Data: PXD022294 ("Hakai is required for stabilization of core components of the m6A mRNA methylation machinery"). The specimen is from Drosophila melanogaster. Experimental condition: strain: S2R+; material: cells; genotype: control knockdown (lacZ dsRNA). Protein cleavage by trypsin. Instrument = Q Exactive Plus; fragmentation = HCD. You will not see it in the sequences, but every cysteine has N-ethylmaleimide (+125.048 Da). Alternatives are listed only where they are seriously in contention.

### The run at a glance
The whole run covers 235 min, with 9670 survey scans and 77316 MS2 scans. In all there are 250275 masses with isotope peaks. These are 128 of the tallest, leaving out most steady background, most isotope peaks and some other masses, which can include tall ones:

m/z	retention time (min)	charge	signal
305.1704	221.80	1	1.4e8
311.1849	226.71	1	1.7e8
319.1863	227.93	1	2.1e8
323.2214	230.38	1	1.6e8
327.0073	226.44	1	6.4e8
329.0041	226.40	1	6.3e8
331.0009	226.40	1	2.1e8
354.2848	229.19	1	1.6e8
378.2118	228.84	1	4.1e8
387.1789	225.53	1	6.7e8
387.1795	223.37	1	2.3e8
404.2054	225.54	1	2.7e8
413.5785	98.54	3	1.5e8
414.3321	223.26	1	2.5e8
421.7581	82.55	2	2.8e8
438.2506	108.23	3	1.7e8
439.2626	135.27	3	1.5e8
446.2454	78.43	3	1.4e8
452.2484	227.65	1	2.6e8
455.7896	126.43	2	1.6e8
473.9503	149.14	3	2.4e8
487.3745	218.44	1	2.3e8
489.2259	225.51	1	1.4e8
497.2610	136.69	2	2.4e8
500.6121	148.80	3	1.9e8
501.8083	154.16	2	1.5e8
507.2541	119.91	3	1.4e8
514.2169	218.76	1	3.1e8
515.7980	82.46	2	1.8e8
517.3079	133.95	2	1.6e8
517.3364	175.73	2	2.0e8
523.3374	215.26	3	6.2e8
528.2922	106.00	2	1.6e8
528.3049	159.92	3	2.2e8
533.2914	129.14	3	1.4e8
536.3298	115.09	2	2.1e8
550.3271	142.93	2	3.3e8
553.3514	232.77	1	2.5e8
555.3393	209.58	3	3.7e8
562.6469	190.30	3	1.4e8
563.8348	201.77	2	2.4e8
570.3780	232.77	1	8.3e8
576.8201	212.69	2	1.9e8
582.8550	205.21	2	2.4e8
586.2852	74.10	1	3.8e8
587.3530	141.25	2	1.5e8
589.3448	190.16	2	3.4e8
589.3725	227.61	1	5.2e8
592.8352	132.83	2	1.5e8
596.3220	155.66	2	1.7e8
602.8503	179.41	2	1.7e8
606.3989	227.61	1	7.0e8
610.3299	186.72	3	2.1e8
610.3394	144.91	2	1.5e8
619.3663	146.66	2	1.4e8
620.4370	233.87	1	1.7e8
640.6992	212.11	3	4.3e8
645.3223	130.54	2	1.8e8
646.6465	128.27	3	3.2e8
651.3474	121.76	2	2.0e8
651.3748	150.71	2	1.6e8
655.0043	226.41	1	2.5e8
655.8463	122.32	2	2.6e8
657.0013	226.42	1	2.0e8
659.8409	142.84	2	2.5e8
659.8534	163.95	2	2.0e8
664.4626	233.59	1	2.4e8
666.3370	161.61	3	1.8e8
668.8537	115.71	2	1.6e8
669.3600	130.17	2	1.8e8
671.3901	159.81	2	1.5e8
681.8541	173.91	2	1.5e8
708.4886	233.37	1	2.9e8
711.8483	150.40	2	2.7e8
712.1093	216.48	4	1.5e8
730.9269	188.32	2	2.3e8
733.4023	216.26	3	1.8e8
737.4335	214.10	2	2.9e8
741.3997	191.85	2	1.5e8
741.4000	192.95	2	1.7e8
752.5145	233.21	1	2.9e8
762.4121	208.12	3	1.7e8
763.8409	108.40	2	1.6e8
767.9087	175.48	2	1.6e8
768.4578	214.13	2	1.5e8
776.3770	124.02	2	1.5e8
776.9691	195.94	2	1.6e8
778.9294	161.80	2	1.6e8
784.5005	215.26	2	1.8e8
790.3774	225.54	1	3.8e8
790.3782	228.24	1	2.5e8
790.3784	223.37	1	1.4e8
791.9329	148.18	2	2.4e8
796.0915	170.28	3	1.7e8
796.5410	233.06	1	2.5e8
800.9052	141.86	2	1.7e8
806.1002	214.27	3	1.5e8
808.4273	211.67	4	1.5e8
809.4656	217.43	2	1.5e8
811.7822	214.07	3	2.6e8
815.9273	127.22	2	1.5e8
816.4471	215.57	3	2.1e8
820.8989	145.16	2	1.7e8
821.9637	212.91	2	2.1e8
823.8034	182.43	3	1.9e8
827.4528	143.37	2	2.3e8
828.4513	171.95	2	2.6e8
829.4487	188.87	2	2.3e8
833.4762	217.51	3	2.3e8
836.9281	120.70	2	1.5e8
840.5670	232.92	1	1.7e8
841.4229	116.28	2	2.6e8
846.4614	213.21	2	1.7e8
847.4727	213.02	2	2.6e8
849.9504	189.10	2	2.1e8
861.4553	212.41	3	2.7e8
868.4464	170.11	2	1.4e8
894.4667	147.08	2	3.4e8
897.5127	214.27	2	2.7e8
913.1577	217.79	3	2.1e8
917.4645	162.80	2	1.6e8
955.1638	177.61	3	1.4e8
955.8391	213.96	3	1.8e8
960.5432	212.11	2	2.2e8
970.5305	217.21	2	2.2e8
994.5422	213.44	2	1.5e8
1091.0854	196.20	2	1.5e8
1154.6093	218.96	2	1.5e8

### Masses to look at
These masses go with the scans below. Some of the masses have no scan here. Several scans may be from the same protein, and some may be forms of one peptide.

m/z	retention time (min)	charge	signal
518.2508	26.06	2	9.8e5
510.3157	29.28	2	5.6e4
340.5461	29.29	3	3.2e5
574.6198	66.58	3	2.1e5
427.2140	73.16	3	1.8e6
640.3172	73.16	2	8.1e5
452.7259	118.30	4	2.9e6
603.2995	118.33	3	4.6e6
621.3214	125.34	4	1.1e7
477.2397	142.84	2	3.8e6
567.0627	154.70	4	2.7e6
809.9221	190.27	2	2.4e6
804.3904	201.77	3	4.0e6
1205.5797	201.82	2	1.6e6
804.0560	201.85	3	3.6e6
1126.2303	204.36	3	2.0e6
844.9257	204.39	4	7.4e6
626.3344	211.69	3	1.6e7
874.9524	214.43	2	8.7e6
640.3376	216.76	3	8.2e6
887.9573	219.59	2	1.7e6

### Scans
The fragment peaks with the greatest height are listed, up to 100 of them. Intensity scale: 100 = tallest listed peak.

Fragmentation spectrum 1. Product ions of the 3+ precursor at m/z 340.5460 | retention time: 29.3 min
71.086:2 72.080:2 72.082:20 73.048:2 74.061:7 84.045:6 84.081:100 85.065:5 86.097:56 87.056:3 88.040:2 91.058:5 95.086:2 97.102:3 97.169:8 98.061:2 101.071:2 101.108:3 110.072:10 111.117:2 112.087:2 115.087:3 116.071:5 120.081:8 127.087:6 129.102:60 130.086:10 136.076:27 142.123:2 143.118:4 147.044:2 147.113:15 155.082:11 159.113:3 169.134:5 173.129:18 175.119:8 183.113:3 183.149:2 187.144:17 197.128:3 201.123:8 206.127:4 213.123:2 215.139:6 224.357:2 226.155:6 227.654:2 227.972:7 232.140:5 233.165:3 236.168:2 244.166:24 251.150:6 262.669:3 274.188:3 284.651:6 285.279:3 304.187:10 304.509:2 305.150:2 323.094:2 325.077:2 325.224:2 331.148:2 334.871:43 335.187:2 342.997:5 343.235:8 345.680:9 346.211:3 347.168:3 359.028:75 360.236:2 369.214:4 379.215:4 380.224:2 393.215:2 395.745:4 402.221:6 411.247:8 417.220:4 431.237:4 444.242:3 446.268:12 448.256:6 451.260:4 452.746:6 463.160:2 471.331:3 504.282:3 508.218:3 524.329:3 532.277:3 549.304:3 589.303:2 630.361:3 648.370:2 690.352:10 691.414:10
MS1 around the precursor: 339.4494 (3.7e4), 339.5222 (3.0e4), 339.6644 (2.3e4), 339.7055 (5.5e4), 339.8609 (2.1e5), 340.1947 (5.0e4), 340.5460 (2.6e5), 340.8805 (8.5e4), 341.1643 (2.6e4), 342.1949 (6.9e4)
Identified fragments: y1 +K (147.11), y1²⁺ (74.06), y2 +P (244.17), y3 +V (343.24), y4 +K (471.33), y4²⁺ (236.17), y6 +GY (691.41), y6²⁺ (346.21), y7²⁺ +V (395.75), y8²⁺ +T (446.27), b5 (549.30), y1-H2O (129.10), y1-NH3 (130.09), y2-H2O (226.16), y3-H2O (325.22), y4-NH3²⁺ (227.65), b2-NH3 (213.12), b4-NH3 (369.21), b5-NH3 (532.28), b7-NH3²⁺ (380.22), a1 (101.11), p-NH3³⁺ (334.87), int(VGYK) (448.26), V immonium (72.08), K-NH3 immonium (84.08), Y immonium (136.08)
Likeliest peptide: KTVGYKVPK (prob. 99%)

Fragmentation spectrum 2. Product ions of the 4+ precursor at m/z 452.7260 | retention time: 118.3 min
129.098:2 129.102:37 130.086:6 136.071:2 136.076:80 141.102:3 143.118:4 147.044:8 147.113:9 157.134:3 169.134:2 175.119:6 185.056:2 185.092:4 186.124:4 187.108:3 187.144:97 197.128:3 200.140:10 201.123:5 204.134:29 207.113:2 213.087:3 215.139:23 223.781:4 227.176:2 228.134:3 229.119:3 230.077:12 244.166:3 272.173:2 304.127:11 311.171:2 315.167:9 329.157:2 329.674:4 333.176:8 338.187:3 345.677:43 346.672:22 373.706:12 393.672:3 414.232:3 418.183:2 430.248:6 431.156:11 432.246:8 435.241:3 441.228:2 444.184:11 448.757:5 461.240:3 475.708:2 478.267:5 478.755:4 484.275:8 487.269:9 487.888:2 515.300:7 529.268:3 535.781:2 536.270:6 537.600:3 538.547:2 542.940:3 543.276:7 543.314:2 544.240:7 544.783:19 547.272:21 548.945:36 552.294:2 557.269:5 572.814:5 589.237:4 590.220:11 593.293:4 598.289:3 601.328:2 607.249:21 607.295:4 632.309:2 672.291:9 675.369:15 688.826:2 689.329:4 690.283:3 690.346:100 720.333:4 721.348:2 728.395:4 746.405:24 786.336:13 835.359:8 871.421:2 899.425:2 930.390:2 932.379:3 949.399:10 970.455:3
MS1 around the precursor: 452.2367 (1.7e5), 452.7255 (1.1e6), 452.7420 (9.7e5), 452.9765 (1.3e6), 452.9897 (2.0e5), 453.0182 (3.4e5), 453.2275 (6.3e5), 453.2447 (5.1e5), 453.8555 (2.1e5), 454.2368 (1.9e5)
Identified fragments: y1 +K (147.11), y2 +G (204.13), y3 +E (333.18), y4 +V (432.25), y5 +D (547.27), y6 +K (675.37), y6²⁺ (338.19), y7 +A (746.41), y7²⁺ (373.71), y8²⁺ +I (430.25), y9²⁺ +N (487.27), y10²⁺ +D (544.78), y11²⁺ +I (601.33), y15³⁺ (548.95), b5 (607.25), b5²⁺ (304.13), b6 +I (720.33), b7 +D (835.36), b7²⁺ (418.18), b8 +N (949.40), b12²⁺ (688.83), y1-H2O (129.10), y1-NH3 (130.09), y2-H2O (186.12), y2-NH3 (187.11), y3-H2O (315.17), y4-H2O (414.23), y6-NH3²⁺ (329.67), y7-H2O (728.40), y9-H2O²⁺ (478.27), y9-NH3²⁺ (478.76), y10-H2O²⁺ (535.78), y10-NH3²⁺ (536.27), b5-H2O (589.24), b5-NH3 (590.22), b8-NH3 (932.38), int(AK) (200.14), int(DI-CO) (201.12), int(NI) (228.13), int(DI) (229.12), int(DN) (230.08), int(GRD) (329.16), int(GRDD) (444.18), Y immonium (136.08)
Likeliest peptide: YGRDDIDNIAKDVEGK (prob. 99%)

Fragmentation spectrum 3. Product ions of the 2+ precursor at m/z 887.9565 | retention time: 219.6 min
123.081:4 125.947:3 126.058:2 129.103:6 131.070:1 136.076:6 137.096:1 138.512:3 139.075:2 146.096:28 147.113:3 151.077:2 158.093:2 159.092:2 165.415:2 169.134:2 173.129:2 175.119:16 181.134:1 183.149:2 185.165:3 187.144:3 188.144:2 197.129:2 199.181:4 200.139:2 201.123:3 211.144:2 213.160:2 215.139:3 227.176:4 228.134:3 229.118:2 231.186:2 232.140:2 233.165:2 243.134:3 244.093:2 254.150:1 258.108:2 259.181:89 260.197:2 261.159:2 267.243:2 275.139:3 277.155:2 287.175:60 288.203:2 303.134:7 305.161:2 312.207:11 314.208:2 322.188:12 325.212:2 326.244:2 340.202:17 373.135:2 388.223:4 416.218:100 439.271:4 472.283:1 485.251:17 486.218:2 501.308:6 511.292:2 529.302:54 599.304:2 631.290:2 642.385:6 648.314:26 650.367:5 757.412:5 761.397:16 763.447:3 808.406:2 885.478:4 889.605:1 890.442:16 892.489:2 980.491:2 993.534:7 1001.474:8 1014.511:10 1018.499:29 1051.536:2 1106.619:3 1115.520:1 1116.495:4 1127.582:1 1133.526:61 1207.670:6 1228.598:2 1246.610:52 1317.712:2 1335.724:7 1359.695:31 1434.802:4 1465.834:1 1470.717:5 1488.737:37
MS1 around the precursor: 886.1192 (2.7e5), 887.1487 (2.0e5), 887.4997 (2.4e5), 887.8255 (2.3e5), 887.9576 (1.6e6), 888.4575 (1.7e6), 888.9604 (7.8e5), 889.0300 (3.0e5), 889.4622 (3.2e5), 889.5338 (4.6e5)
Identified fragments: y1 +R (175.12), y2 +F (322.19), y3 +Y (485.25), y4 +Y (648.31), y5 +I (761.40), y6 +E (890.44), y7 +Q (1018.50), y8 +D (1133.53), y9 +L (1246.61), y10 +L (1359.70), y11 +E (1488.74), b2 +(+26)-LF (287.18), b3 +E (416.22), b4 +L (529.30), b5 +L (642.39), b6 +D (757.41), b7 +Q (885.48), b8 +E (1014.51), y1-NH3 (158.09), y2-NH3 (305.16), y4-NH3 (631.29), y7-NH3 (1001.47), y8-H2O (1115.52), y8-NH3 (1116.50), y9-H2O (1228.60), y11-H2O (1470.72), b4-H2O (511.29), a2 (259.18), a3 (388.22), a4 (501.31), int(LL-CO) (199.18), int(LD-CO) (201.12), int(EL-CO) (215.14), int(LL) (227.18), int(LD) (229.12), int(EL) (243.13), int(DQ) (244.09), int(QE) (258.11), int(IY) (277.16), int(DQE) (373.14), int(LDQE) (486.22), Y immonium (136.08)
Likeliest peptide: (+26)-LFELLDQEIYYFR (prob. 85%)

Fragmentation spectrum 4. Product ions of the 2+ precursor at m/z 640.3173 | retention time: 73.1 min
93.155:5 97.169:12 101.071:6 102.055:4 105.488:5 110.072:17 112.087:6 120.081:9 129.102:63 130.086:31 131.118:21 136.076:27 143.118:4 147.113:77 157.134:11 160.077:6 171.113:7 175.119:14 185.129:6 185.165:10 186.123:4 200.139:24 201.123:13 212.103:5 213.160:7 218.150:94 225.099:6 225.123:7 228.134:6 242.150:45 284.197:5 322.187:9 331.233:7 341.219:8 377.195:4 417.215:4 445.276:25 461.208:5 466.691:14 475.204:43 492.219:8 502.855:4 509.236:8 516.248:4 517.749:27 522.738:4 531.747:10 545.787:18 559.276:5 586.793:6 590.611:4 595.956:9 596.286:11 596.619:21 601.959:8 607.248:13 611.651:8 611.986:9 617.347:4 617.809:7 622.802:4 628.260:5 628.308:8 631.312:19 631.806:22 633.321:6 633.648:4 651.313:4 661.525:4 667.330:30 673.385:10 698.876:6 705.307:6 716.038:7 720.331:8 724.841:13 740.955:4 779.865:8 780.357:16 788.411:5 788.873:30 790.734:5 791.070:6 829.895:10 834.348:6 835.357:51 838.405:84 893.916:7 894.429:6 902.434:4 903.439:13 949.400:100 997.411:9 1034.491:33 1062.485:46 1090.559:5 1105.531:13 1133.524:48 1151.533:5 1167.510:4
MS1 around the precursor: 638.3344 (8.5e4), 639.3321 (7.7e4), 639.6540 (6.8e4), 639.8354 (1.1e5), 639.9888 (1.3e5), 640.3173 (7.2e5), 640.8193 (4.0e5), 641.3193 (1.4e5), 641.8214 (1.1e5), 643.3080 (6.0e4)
Compared with scan 2, this peptide measures about 528.25 Da lighter. Recurring here: scan 2's b5, b6, b7, b8 and y1. Shifted by that mass: scan 2's y7 to 218.15 (y2 here).
Identified fragments: y1 +K (147.11), y2 +A (218.15), y3 +I (331.23), y4 +N (445.28), y6 +ID (673.39), y7 +D (788.41), y8 +D (903.44), b3 +YGR (377.20), b4 +D (492.22), b5 +D (607.25), b6 +I (720.33), b7 +D (835.36), b8 +N (949.40), b8²⁺ (475.20), b9 +I (1062.49), b9²⁺ (531.75), b10 +A (1133.52), y1-H2O (129.10), y1-NH3 (130.09), y2-H2O (200.14), y2-NH3 (201.12), b8-NH3²⁺ (466.69), b9-H2O²⁺ (522.74), a9 (1034.49), a10 (1105.53), p-H2O²⁺ (631.31), p-NH3²⁺ (631.81), int(IA-CO) (157.13), int(IA) (185.13), int(NI) (228.13), R-NH3 immonium (112.09), Y immonium (136.08)
Likeliest peptide: YGRDDIDNIAK (prob. 99%)

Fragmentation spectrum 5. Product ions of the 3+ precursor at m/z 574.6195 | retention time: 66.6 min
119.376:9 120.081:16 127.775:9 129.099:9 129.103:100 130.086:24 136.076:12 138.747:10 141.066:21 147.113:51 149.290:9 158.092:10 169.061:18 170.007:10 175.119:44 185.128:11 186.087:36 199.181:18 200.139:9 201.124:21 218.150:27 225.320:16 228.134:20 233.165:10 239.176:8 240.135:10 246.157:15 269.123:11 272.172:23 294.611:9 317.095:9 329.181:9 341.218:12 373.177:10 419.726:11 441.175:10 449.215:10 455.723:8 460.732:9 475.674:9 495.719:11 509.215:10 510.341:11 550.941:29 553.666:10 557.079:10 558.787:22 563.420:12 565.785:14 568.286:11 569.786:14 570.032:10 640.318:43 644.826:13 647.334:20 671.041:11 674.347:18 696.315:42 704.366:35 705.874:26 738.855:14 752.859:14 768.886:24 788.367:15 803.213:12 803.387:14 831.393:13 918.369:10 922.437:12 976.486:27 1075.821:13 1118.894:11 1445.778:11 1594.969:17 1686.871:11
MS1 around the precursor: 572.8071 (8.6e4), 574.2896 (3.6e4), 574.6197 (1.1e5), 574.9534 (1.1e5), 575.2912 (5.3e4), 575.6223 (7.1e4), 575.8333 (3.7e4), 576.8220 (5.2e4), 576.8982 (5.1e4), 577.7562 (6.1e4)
Against scan 4, this peptide measures about 442.22 Da heavier. The peaks in common include that scan's y1 and y2. Moved by the same mass, divided by the ion's charge: scan 4's b8²⁺ to 696.32 (b12²⁺ here), b9²⁺ to 752.86 (b13²⁺ here).
Identified fragments: y1 +K (147.11), y2 +A (218.15), y10²⁺ (558.79), y11²⁺ +Y (640.32), y12²⁺ +K (704.37), y13²⁺ +E (768.89), y14³⁺ +N (550.94), b2 +AN (186.09), b12²⁺ (696.32), b13²⁺ +I (752.86), b14²⁺ +A (788.37), y1-H2O (129.10), y1-NH3 (130.09), y2-H2O (200.14), y2-NH3 (201.12), b2-NH3 (169.06), a2 (158.09), Y immonium (136.08)
Likeliest peptide: ANEKYGRDDIDNIAK (prob. 99%)

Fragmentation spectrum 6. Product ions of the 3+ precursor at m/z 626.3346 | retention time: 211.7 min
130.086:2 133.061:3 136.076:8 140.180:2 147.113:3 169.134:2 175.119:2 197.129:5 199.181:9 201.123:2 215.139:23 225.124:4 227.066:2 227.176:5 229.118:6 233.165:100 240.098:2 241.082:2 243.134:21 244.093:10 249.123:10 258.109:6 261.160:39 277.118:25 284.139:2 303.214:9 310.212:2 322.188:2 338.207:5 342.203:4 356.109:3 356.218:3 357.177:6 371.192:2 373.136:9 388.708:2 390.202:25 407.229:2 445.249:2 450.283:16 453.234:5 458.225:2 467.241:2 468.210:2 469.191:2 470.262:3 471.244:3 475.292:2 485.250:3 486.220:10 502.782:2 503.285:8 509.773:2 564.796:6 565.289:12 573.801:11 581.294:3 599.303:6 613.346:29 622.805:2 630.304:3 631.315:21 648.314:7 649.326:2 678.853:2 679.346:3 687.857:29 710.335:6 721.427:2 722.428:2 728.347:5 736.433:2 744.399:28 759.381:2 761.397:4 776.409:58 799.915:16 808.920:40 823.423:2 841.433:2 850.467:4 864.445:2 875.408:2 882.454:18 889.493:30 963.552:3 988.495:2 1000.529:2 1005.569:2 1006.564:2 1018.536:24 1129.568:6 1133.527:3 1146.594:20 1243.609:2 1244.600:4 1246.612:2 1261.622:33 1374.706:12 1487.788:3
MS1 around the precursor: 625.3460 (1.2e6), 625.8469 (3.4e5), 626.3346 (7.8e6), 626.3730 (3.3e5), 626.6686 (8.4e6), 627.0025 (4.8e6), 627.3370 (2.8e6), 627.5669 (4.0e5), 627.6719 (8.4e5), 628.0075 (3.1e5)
Identified fragments: y1 +K (147.11), y2 +R (303.21), y3 +F (450.28), y4 +Y (613.35), y5 +Y (776.41), y5²⁺ (388.71), y6 +I (889.49), y6²⁺ (445.25), y7 +E (1018.54), y7²⁺ (509.77), y8 +Q (1146.59), y8²⁺ (573.80), y9 +D (1261.62), y9²⁺ (631.32), y10 +L (1374.71), y10²⁺ (687.86), y11 +L (1487.79), y11²⁺ (744.40), y12²⁺ +E (808.92), y13²⁺ +F (882.45), b2 +LF (261.16), b3 +E (390.20), b4 +L (503.29), b8 (988.50), y1-NH3 (130.09), y5-NH3 (759.38), y7-H2O (1000.53), y8-NH3 (1129.57), y8-H2O²⁺ (564.80), y8-NH3²⁺ (565.29), y9-H2O (1243.61), y9-NH3 (1244.60), y9-NH3²⁺ (622.81), y10-H2O²⁺ (678.85), y10-NH3²⁺ (679.35), y12-H2O²⁺ (799.92), a2 (233.17), a4 (475.29), int(LL-CO) (199.18), int(LD-CO) (201.12), int(EL-CO) (215.14), int(EL-H2O) (225.12), int(LL) (227.18), int(LD) (229.12), int(QE-H2O) (240.10), int(EL) (243.13), int(DQ) (244.09), int(FE-CO) (249.12), int(QE) (258.11), int(FE) (277.12), int(ELL-H2O) (338.21), int(LLD) (342.20), int(ELL) (356.22), int(LDQ) (357.18), int(QEI) (371.19), int(DQE) (373.14), int(YFR) (467.24), int(LLDQ) (470.26), int(ELLD) (471.24), int(LDQE) (486.22), int(YYFR) (630.30), Y immonium (136.08)
Likeliest peptide: LFELLDQEIYYFRK (prob. 99%)

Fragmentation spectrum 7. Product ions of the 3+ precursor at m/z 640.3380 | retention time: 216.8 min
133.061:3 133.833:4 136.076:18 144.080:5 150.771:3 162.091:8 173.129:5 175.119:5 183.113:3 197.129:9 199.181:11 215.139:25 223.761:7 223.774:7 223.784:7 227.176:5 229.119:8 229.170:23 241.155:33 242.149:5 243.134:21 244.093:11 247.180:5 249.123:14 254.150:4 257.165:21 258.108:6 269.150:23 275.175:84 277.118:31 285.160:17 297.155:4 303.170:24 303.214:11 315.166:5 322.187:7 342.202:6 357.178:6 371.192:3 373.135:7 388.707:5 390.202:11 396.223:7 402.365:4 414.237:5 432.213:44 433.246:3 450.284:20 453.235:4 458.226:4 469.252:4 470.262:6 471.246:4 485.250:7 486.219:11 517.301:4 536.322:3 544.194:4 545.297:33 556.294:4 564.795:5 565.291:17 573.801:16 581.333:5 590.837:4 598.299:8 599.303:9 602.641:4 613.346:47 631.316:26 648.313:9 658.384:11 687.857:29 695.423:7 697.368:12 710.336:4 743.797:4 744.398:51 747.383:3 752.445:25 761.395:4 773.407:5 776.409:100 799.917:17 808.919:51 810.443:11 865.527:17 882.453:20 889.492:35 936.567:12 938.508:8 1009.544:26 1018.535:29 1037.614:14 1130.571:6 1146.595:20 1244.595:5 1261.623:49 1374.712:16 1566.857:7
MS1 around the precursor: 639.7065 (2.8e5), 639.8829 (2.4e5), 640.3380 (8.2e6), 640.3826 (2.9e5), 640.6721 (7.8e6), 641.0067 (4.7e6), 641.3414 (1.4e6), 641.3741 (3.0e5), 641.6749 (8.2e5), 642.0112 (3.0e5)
Relative to scan 6, the neutral mass is about 42.01 Da heavier. Shared peaks include that scan's y8²⁺, y9, y9²⁺, y10, y10²⁺, y11²⁺, y12²⁺ and y13²⁺. Shifted by that mass: scan 6's b2 to 303.17, b3 to 432.21, b4 to 545.30.
Identified fragments: y2 +RK (303.21), y3 +F (450.28), y4 +Y (613.35), y5 +Y (776.41), y5²⁺ (388.71), y6 +I (889.49), y7 +E (1018.54), y8 +Q (1146.60), y8²⁺ (573.80), y9 +D (1261.62), y9²⁺ (631.32), y10 +L (1374.71), y10²⁺ (687.86), y11²⁺ +L (744.40), y12²⁺ +E (808.92), y13²⁺ +F (882.45), b2 +(ac)-LF (303.17), b3 +E (432.21), b4 +L (545.30), b5 +L (658.38), b6 +D (773.41), y8-H2O²⁺ (564.80), y8-NH3²⁺ (565.29), y9-NH3 (1244.60), y12-H2O²⁺ (799.92), b2-H2O (285.16), a2 (275.18), a4 (517.30), int(LL-CO) (199.18), int(EL-CO) (215.14), int(LL) (227.18), int(LD) (229.12), int(EL) (243.13), int(DQ) (244.09), int(FE-CO) (249.12), int(QE) (258.11), int(FE) (277.12), int(LLD) (342.20), int(LDQ) (357.18), int(QEI) (371.19), int(DQE) (373.14), int(FEL) (390.20), int(LLDQ) (470.26), int(ELLD) (471.25), int(LDQE) (486.22), Y immonium (136.08)
Likeliest peptide: (ac)-LFELLDQEIYYFRK (prob. 85%)

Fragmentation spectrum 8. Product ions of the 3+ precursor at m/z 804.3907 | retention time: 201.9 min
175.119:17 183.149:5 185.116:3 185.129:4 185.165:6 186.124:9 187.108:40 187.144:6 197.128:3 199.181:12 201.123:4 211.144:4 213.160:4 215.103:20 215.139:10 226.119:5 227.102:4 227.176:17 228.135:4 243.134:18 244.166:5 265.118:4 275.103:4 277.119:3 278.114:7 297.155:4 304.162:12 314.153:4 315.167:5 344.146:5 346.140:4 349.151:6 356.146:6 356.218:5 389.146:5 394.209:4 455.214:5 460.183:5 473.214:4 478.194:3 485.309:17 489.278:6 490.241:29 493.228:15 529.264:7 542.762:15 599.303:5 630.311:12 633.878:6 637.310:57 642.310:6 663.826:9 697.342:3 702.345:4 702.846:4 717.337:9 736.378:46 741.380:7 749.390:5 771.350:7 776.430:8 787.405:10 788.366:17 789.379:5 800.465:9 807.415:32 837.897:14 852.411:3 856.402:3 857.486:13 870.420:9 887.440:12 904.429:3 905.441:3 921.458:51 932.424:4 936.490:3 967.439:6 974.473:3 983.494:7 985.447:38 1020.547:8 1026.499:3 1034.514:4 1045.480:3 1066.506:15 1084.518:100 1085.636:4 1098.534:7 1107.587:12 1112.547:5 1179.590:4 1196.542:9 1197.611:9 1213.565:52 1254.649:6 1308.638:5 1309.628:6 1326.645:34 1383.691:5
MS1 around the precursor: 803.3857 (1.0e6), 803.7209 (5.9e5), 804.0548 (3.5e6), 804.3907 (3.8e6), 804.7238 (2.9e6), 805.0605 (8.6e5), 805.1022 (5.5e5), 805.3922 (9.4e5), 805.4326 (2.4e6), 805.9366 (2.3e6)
Identified fragments: y1 +R (175.12), y2 +E (304.16), y3 +W (490.24), y4 +F (637.31), y5 +V (736.38), y6 +A (807.42), y7 +N (921.46), y9 +EY (1213.57), y18²⁺ (1098.53), b2 +DV (215.10), b3 +E (344.15), b5 +GK (529.26), b6 +T (630.31), b8 +PE (856.40), b9 +E (985.45), b9²⁺ (493.23), b10 +V (1084.52), b10²⁺ (542.76), b11 +I (1197.61), b11²⁺ (599.30), b12 +E (1326.65), b12²⁺ (663.83), b15²⁺ +YNA (837.90), y3-NH3 (473.21), y7-NH3 (904.43), y9-NH3 (1196.54), b9-H2O (967.44), b10-H2O (1066.51), b11-H2O (1179.59), b12-H2O (1308.64), b12-NH3 (1309.63), a2 (187.11), int(VI-CO) (185.17), int(GK) (186.12), int(VI) (213.16), int(IE-CO) (215.14), int(PE) (227.10), int(IE) (243.13), int(YN) (278.11), int(EGK-H2O) (297.16), int(EGK) (315.17), int(YNA) (349.15), int(PEE) (356.15), int(PEEV) (455.21), int(EYNA) (478.19), int(PEEVIE) (697.34)
Likeliest peptide: DVEGKTPEEVIEYNAVFWER picked at isotope +1 (prob. 99%)

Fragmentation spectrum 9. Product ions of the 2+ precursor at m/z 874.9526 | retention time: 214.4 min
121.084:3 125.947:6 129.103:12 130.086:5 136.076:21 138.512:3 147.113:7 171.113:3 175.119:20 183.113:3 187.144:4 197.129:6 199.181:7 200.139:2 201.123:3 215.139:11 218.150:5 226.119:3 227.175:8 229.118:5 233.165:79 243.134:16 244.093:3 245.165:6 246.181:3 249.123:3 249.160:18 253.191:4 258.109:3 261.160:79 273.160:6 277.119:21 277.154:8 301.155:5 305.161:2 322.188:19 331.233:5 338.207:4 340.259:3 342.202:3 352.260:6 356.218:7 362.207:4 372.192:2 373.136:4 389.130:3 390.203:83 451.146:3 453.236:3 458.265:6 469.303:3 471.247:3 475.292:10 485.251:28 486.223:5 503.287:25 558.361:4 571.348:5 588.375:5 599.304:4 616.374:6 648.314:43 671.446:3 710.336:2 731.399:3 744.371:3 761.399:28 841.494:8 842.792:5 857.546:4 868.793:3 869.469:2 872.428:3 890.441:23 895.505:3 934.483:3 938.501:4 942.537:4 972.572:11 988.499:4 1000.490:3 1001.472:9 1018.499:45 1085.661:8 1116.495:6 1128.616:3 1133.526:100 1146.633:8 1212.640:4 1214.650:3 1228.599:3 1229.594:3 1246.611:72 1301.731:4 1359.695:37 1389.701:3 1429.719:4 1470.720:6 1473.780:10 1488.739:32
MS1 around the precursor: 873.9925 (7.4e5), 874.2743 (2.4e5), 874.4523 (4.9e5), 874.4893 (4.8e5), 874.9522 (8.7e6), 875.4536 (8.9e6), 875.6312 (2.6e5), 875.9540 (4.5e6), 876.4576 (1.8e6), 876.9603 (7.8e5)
Against scan 3, this peptide measures about 26.01 Da lighter. Recurring here: that scan's y4, y5, y6, y7, y8, y9, y10 and y11. Shifted by that mass: that scan's b2 to 261.16, b3 to 390.20, b4 to 503.29, b5 to 616.37, b6 to 731.40.
Identified fragments: y1 +R (175.12), y2 +F (322.19), y3 +Y (485.25), y4 +Y (648.31), y5 +I (761.40), y6 +E (890.44), y7 +Q (1018.50), y8 +D (1133.53), y9 +L (1246.61), y10 +L (1359.70), y11 +E (1488.74), b2 +LF (261.16), b3 +E (390.20), b4 +L (503.29), b5 +L (616.37), b6 +D (731.40), b8 +QE (988.50), y2-NH3 (305.16), y5-NH3 (744.37), y6-H2O (872.43), y7-H2O (1000.49), y7-NH3 (1001.47), y8-NH3 (1116.50), y9-H2O (1228.60), y9-NH3 (1229.59), y11-H2O (1470.72), b3-H2O (372.19), a2 (233.17), a3 (362.21), a4 (475.29), a5 (588.38), int(LL-CO) (199.18), int(LD-CO) (201.12), int(EL-CO) (215.14), int(LL) (227.18), int(LD) (229.12), int(EL) (243.13), int(DQ) (244.09), int(FE-CO) (249.12), int(IY-CO) (249.16), int(QE) (258.11), int(FE) (277.12), int(IY) (277.15), int(ELL-H2O) (338.21), int(LLD) (342.20), int(ELL) (356.22), int(DQE) (373.14), int(ELLD) (471.25), int(LDQE) (486.22), Y immonium (136.08)
Likeliest peptide: LFELLDQEIYYFR (prob. 99%)

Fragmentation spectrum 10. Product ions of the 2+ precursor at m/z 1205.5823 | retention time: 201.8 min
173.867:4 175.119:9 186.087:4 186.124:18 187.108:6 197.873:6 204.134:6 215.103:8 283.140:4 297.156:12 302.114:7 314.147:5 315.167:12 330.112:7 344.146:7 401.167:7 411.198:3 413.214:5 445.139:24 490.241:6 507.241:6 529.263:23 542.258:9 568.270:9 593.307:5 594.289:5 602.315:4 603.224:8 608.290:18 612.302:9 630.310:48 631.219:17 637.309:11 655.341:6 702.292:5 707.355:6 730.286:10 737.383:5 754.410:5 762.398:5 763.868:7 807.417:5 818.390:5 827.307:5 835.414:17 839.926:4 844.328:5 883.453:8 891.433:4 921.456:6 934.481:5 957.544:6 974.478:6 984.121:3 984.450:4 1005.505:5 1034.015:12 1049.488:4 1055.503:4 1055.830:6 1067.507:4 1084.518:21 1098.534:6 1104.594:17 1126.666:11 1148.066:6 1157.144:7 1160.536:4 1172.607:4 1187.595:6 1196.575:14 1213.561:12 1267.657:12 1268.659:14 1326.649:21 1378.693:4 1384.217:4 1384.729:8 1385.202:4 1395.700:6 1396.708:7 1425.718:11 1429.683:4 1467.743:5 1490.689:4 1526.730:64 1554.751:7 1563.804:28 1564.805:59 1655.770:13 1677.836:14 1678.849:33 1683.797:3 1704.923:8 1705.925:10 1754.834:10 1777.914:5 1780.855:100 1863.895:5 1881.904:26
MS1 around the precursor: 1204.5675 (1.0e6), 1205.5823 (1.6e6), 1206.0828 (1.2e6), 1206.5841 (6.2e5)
Identified fragments: y1 +R (175.12), y3 +WE (490.24), y4 +F (637.31), y6 +AV (807.42), y7 +N (921.46), y9 +EY (1213.56), y11 +VI (1425.72), y12 +E (1554.75), y13 +E (1683.80), y14 +P (1780.86), y15 +T (1881.90), y16²⁺ +K (1005.51), y17²⁺ +G (1034.02), y18²⁺ +E (1098.53), y19²⁺ +V (1148.07), b2 +DV (215.10), b3 +E (344.15), b4 +G (401.17), b5 +K (529.26), b6 +T (630.31), b10 (1084.52), b12 +IE (1326.65), y15-H2O (1863.90), b6-H2O (612.30), a2 (187.11), a6 (602.32), p-H2O²⁺ (1196.58), int(EGK-H2O) (297.16), int(EGK) (315.17)
Likeliest peptide: DVEGKTPEEVIEYNAVFWER (prob. 99%)
Likely interfering peptide: GQQVEIVEPPTAGEPDFCLVR, charge 2, m/z 1205.09; its peaks: b2 (186.09), b3 (314.15), b4 (413.21), b5 (542.26), b6 (655.34), b7 (754.41), y5 (762.40), b8 (883.45), y7 (974.48), y9 (1160.54), y12 (1429.68), y13 (1526.73), y14 (1655.77), y15 (1754.83)

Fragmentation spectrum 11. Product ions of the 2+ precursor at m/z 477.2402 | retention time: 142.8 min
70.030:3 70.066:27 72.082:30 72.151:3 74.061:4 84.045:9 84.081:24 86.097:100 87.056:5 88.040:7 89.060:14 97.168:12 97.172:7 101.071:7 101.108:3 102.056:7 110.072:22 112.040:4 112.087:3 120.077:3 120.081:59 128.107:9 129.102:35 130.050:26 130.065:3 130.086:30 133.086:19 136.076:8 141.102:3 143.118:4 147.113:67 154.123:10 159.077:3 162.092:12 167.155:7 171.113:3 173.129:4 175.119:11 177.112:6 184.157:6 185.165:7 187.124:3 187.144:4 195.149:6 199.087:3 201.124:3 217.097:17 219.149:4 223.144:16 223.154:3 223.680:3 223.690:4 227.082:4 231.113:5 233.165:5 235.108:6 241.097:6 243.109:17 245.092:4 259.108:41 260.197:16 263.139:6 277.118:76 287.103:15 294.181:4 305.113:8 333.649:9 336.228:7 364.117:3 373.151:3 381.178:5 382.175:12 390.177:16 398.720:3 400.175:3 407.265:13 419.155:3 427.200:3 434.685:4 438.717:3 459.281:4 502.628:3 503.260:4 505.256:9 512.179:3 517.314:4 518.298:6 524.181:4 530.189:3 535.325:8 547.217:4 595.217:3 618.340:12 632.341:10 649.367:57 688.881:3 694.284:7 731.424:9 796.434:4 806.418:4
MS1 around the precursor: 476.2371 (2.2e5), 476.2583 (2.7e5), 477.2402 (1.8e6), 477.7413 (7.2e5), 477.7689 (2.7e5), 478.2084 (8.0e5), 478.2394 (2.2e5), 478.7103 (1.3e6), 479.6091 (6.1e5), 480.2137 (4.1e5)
Identified fragments: y1 +K (147.11), y2 +I (260.20), y3 +F (407.27), y4 +Q (535.33), y5 +N (649.37), y6 +F (796.43), y6²⁺ (398.72), b2 +(ac)-DF (305.11), b3 +N (419.16), b4 +Q (547.22), b5 +F (694.28), y1-H2O (129.10), y1-NH3 (130.09), y4-H2O (517.31), y4-NH3 (518.30), y5-NH3 (632.34), b2-H2O (287.10), b4-NH3 (530.19), a1 (130.05), a2 (277.12), int(NQ) (243.11), int(FNQ) (390.18), int(NQFI) (503.26), Q-NH3 immonium (84.05), K-NH3 immonium (84.08), L/I immonium (86.10), N immonium (87.06), D immonium (88.04), Q immonium (101.07), K immonium (101.11), F immonium (120.08)
Likeliest peptide: (ac)-DFNQFIK (prob. 80%)

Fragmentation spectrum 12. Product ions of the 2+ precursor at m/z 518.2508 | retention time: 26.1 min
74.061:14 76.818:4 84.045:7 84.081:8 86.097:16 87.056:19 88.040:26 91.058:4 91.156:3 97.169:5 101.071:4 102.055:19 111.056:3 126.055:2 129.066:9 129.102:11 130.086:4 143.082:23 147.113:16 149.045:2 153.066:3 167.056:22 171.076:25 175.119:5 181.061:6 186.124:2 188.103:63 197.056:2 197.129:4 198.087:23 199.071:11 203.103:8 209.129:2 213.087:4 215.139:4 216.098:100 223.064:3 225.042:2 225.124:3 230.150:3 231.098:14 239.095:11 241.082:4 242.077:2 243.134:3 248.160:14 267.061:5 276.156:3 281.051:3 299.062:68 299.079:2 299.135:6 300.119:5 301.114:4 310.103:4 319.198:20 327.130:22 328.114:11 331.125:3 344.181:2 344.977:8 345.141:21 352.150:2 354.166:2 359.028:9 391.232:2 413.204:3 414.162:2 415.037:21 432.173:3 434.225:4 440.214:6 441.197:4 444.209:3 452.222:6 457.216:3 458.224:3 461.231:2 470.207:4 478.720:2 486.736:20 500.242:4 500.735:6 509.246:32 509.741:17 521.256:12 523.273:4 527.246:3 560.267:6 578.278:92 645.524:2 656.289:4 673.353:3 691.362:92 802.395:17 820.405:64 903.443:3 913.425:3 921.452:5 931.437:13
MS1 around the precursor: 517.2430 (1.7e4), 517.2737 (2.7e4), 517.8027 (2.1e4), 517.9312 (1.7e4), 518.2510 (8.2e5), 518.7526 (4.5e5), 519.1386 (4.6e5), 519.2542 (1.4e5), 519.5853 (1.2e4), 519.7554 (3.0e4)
Identified fragments: y1 +K (147.11), y2 +T (248.16), y3 +A (319.20), y4 +D (434.23), y5 +S (521.26), y6 +G (578.28), y7 +L (691.36), y8 +E (820.41), y9 +T (921.45), y9²⁺ (461.23), b2 +NT (216.10), b3 +E (345.14), b4 +L (458.22), y1-H2O (129.10), y1-NH3 (130.09), y2-H2O (230.15), y6-H2O (560.27), y7-H2O (673.35), y8-H2O (802.40), y9-H2O (903.44), y9-H2O²⁺ (452.22), b2-H2O (198.09), b2-NH3 (199.07), b3-H2O (327.13), b3-NH3 (328.11), b4-H2O (440.21), b4-NH3 (441.20), a1 (87.06), a2 (188.10), p-H2O²⁺ (509.25), p-NH3²⁺ (509.74), int(TE-CO) (203.10), int(TE-H2O) (213.09), int(EL-CO) (215.14), int(EL-H2O) (225.12), int(TE) (231.10), int(EL) (243.13), int(GSDA) (331.13), int(TEL) (344.18), T immonium (74.06), E-H2O immonium (84.05), K-NH3 immonium (84.08), L/I immonium (86.10), D immonium (88.04), E immonium (102.06)
Likeliest peptide: NTELGSDATK (prob. 99%)

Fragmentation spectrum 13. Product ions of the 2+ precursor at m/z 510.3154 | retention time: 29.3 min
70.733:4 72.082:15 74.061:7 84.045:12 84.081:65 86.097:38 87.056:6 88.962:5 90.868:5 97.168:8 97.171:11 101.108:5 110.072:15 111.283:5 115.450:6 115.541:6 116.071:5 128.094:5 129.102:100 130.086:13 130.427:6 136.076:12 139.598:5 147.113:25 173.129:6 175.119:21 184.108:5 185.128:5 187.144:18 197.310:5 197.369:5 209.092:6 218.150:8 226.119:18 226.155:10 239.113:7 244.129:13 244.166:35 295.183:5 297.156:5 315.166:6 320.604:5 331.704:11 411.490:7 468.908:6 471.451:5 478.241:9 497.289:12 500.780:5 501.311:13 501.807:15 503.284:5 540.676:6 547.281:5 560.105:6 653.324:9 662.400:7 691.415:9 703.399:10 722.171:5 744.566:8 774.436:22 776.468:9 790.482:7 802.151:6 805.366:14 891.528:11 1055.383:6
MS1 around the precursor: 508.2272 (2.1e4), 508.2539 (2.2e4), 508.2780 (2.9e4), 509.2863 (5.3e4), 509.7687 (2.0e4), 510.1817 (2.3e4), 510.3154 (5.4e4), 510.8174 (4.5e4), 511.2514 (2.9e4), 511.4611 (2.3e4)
The same neutral mass as scan 1, in a different charge state and at about the same time. Shared peaks include that scan's y1, y2 and y6.
Identified fragments: y1 +K (147.11), y2 +P (244.17), y6 (691.42), y7 +V (790.48), y8 +T (891.53), b7 (776.47), y1-H2O (129.10), y1-NH3 (130.09), y2-H2O (226.16), a1 (101.11), p-H2O²⁺ (501.31), p-NH3²⁺ (501.81), V immonium (72.08), T immonium (74.06), K-NH3 immonium (84.08), Y immonium (136.08)
Likeliest peptide: KTVGYKVPK (prob. 99%)

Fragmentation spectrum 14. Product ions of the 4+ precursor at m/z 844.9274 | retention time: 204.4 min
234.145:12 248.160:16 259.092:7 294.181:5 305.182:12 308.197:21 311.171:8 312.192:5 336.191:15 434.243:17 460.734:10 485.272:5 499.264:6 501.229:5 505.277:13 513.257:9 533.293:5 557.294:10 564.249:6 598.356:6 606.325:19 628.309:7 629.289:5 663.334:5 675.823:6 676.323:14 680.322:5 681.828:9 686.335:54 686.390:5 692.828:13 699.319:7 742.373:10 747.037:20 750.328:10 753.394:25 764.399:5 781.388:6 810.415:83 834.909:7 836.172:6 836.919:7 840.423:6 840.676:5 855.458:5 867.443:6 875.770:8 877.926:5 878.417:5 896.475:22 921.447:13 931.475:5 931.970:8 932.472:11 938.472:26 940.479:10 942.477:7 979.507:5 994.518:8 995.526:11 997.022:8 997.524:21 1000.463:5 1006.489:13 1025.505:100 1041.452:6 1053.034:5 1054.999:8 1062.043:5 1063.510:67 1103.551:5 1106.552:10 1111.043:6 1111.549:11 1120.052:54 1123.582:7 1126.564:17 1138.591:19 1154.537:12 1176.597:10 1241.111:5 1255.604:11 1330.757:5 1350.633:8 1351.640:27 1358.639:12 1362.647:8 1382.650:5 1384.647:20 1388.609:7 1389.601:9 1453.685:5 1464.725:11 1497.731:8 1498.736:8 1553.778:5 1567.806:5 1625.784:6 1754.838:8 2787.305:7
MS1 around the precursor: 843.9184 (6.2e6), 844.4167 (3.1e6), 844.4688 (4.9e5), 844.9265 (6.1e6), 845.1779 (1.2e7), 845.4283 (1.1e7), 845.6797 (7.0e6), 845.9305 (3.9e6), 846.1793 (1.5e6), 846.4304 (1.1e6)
Identified fragments: y2 +TK (248.16), y3 +W (434.24), y4 +A (505.28), y5 +T (606.33), y6 +F (753.39), y7 +G (810.42), y8 +Q (938.47), y9 +S (1025.51), y9²⁺ (513.26), y10 +L (1138.59), y16²⁺ (940.48), y17²⁺ +I (997.02), y21²⁺ (1241.11), b5 (557.29), b6 +E (686.34), b8 +PL (896.48), b9 +T (997.52), b9²⁺ (499.26), b10 +E (1126.56), b11 +E (1255.60), b11²⁺ (628.31), b12 +E (1384.65), b12²⁺ (692.83), b13 +I (1497.73), b14 +Q (1625.78), b15 +E (1754.84), b15²⁺ (877.93), b17²⁺ +KE (1006.49), b18²⁺ +N (1063.51), b19²⁺ +L (1120.05), b19³⁺ (747.04), b20²⁺ +L (1176.60), y8-NH3 (921.45), y8-H2O²⁺ (460.73), y15-H2O²⁺ (867.44), y16-H2O²⁺ (931.48), y16-NH3²⁺ (931.97), y18-NH3²⁺ (1053.03), b9-H2O (979.51), b18-NH3²⁺ (1055.00), b19-H2O²⁺ (1111.04), b19-NH3²⁺ (1111.55), p-H2O⁴⁺ (840.42), p-NH3⁴⁺ (840.68), int(EE) (259.09), int(PLT-H2O) (294.18), int(PLT) (312.19), int(KENL) (485.27), int(EKEN) (501.23), int(PLTEEE) (699.32), y16-NH3²⁺+i (932.47), b13+i (1498.74)
Likeliest peptide: KIDEAEPLTEEEIQEKENLLSQGFTAWTK (prob. 99%)

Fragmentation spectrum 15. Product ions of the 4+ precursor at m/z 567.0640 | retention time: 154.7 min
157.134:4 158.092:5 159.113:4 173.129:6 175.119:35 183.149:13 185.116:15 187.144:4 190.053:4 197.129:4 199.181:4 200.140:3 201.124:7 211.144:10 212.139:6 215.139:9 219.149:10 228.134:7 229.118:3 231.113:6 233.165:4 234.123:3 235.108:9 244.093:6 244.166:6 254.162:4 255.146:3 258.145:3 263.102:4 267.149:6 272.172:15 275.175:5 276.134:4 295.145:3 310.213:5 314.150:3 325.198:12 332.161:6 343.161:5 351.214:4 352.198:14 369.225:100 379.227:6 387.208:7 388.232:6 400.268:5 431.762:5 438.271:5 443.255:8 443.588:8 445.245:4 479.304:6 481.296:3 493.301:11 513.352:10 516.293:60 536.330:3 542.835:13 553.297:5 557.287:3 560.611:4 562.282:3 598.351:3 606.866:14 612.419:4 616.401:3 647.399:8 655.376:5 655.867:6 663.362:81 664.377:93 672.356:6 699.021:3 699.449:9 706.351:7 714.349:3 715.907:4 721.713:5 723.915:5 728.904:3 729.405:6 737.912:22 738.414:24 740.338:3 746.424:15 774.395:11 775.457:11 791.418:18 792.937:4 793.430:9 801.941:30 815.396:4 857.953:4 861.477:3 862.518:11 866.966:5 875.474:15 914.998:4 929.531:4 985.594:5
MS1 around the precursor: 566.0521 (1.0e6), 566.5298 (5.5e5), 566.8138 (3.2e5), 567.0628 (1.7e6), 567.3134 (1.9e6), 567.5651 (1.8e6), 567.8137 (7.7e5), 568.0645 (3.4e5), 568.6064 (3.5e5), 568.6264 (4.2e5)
Identified fragments: y1 +R (175.12), y2 +P (272.17), y3 +P (369.23), y3²⁺ (185.12), y4 +F (516.29), y5 +F (663.36), y6 +Q (791.42), b3 +APR (325.20), b6 +PPK (647.40), b7 +Q (775.46), b7²⁺ (388.23), b9 +PI (985.59), b9²⁺ (493.30), b10²⁺ +V (542.84), b11²⁺ +Q (606.87), b12²⁺ +D (664.38), b12³⁺ (443.26), b13²⁺ +F (737.91), b14²⁺ +Q (801.94), b15²⁺ +F (875.47), y1-NH3 (158.09), y2-H2O (254.16), y2-NH3 (255.15), y3-H2O (351.21), y3-NH3 (352.20), y6-NH3 (774.40), b7-H2O²⁺ (379.23), b11-NH3²⁺ (598.35), b12-H2O²⁺ (655.38), b12-NH3²⁺ (655.87), b13-H2O²⁺ (728.90), b13-NH3²⁺ (729.41), b14-H2O²⁺ (792.94), b14-NH3²⁺ (793.43), b15-NH3²⁺ (866.97), int(PI-CO) (183.15), int(VQ-CO) (200.14), int(PI) (211.14), int(VQ) (228.13), int(DF-CO) (235.11), int(QD) (244.09), int(DF) (263.10), int(FF-CO) (267.15), int(FQ) (276.13), int(FF) (295.15), int(PIV) (310.21), int(VQD) (343.16), int(QPIV) (438.27), int(PIVQD) (553.30), b12³⁺+i (443.59), b13²⁺+i (738.41)
Likeliest peptide: APRPPKQPIVQDFQFFPPR (prob. 99%)

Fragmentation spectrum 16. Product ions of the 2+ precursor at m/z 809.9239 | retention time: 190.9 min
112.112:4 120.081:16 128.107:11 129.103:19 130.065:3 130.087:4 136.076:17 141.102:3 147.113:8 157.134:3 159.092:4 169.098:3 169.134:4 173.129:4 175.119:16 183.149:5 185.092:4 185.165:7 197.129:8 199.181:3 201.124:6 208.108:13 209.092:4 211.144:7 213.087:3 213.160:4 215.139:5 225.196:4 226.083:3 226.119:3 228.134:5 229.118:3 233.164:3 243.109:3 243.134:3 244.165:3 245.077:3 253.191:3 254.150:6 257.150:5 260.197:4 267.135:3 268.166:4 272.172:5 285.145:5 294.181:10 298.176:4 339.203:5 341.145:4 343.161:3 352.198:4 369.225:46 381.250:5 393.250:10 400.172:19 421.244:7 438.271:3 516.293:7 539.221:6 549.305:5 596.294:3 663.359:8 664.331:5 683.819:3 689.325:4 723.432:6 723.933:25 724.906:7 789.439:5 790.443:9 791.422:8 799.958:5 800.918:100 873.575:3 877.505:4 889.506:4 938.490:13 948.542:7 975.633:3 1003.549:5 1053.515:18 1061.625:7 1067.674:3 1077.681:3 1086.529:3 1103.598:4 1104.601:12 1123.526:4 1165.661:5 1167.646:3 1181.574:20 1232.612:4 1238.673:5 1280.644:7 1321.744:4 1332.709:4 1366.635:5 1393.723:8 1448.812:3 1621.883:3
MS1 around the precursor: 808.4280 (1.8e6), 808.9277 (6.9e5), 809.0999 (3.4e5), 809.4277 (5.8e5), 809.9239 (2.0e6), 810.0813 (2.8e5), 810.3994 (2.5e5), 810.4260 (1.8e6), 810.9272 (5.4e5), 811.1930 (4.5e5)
Relative to scan 15, the neutral mass is about 646.39 Da lighter. The peaks in common include scan 15's y1, y2, y3, y4, y5 and y6. Moved by the same mass: scan 15's b9 to 339.20 (b3 here).
Identified fragments: y1 +R (175.12), y2 +P (272.17), y3 +P (369.23), y4 +F (516.29), y5 +F (663.36), y6 +Q (791.42), y7 +F (938.49), y8 +D (1053.52), y9 +Q (1181.57), y10 +V (1280.64), y11 +I (1393.72), b2 +QP (226.12), b3 +I (339.20), b4 +V (438.27), y3-NH3 (352.20), b2-H2O (208.11), b2-NH3 (209.09), b4-NH3 (421.24), b5-NH3 (549.31), b6-NH3 (664.33), b9-NH3 (1086.53), b10-H2O (1232.61), p-H2O²⁺ (800.92), int(PI-CO) (183.15), int(IV-CO) (185.17), int(PI) (211.14), int(IV) (213.16), int(VQ) (228.13), int(VQD) (343.16), F immonium (120.08)
Likeliest peptide: QPIVQDFQFFPPR (prob. 99%)

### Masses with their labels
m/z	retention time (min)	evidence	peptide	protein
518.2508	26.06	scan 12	NTELGSDATK	Iswi
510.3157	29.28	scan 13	KTVGYKVPK	Iswi
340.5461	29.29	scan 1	KTVGYKVPK	Iswi
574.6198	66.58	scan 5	ANEKYGRDDIDNIAK	Iswi
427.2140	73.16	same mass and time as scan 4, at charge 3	YGRDDIDNIAK	Iswi
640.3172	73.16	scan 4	YGRDDIDNIAK	Iswi
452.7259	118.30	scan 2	YGRDDIDNIAKDVEGK	Iswi
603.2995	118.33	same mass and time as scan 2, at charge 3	YGRDDIDNIAKDVEGK	Iswi
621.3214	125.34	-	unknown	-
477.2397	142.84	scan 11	(ac)-DFNQFIK (uncertain)	Iswi, if the peptide is right
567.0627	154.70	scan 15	APRPPKQPIVQDFQFFPPR	Iswi
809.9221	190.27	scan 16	QPIVQDFQFFPPR	Iswi
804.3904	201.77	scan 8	DVEGKTPEEVIEYNAVFWER picked at isotope +1	Iswi
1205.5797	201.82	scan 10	DVEGKTPEEVIEYNAVFWER	Iswi
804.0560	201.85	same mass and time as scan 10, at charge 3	DVEGKTPEEVIEYNAVFWER	Iswi
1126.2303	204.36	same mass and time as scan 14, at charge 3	KIDEAEPLTEEEIQEKENLLSQGFTAWTK	Iswi
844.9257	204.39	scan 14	KIDEAEPLTEEEIQEKENLLSQGFTAWTK	Iswi
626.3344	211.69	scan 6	LFELLDQEIYYFRK	Iswi
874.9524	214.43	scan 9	LFELLDQEIYYFR	Iswi
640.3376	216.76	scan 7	(ac)-LFELLDQEIYYFRK	Iswi
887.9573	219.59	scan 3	(+26)-LFELLDQEIYYFR	Iswi

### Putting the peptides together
- Scans 1, 2, 3, 4, 5, 6, 7, 8, 9, 10, 12, 13, 14, 15 and 16: 11 peptides of Chromatin-remodeling complex ATPase chain Iswi (Iswi, Q24368). These scans cover residues 716-766, 774-802 and 811-845 of its 1027 residues. Scan 11 may belong here too.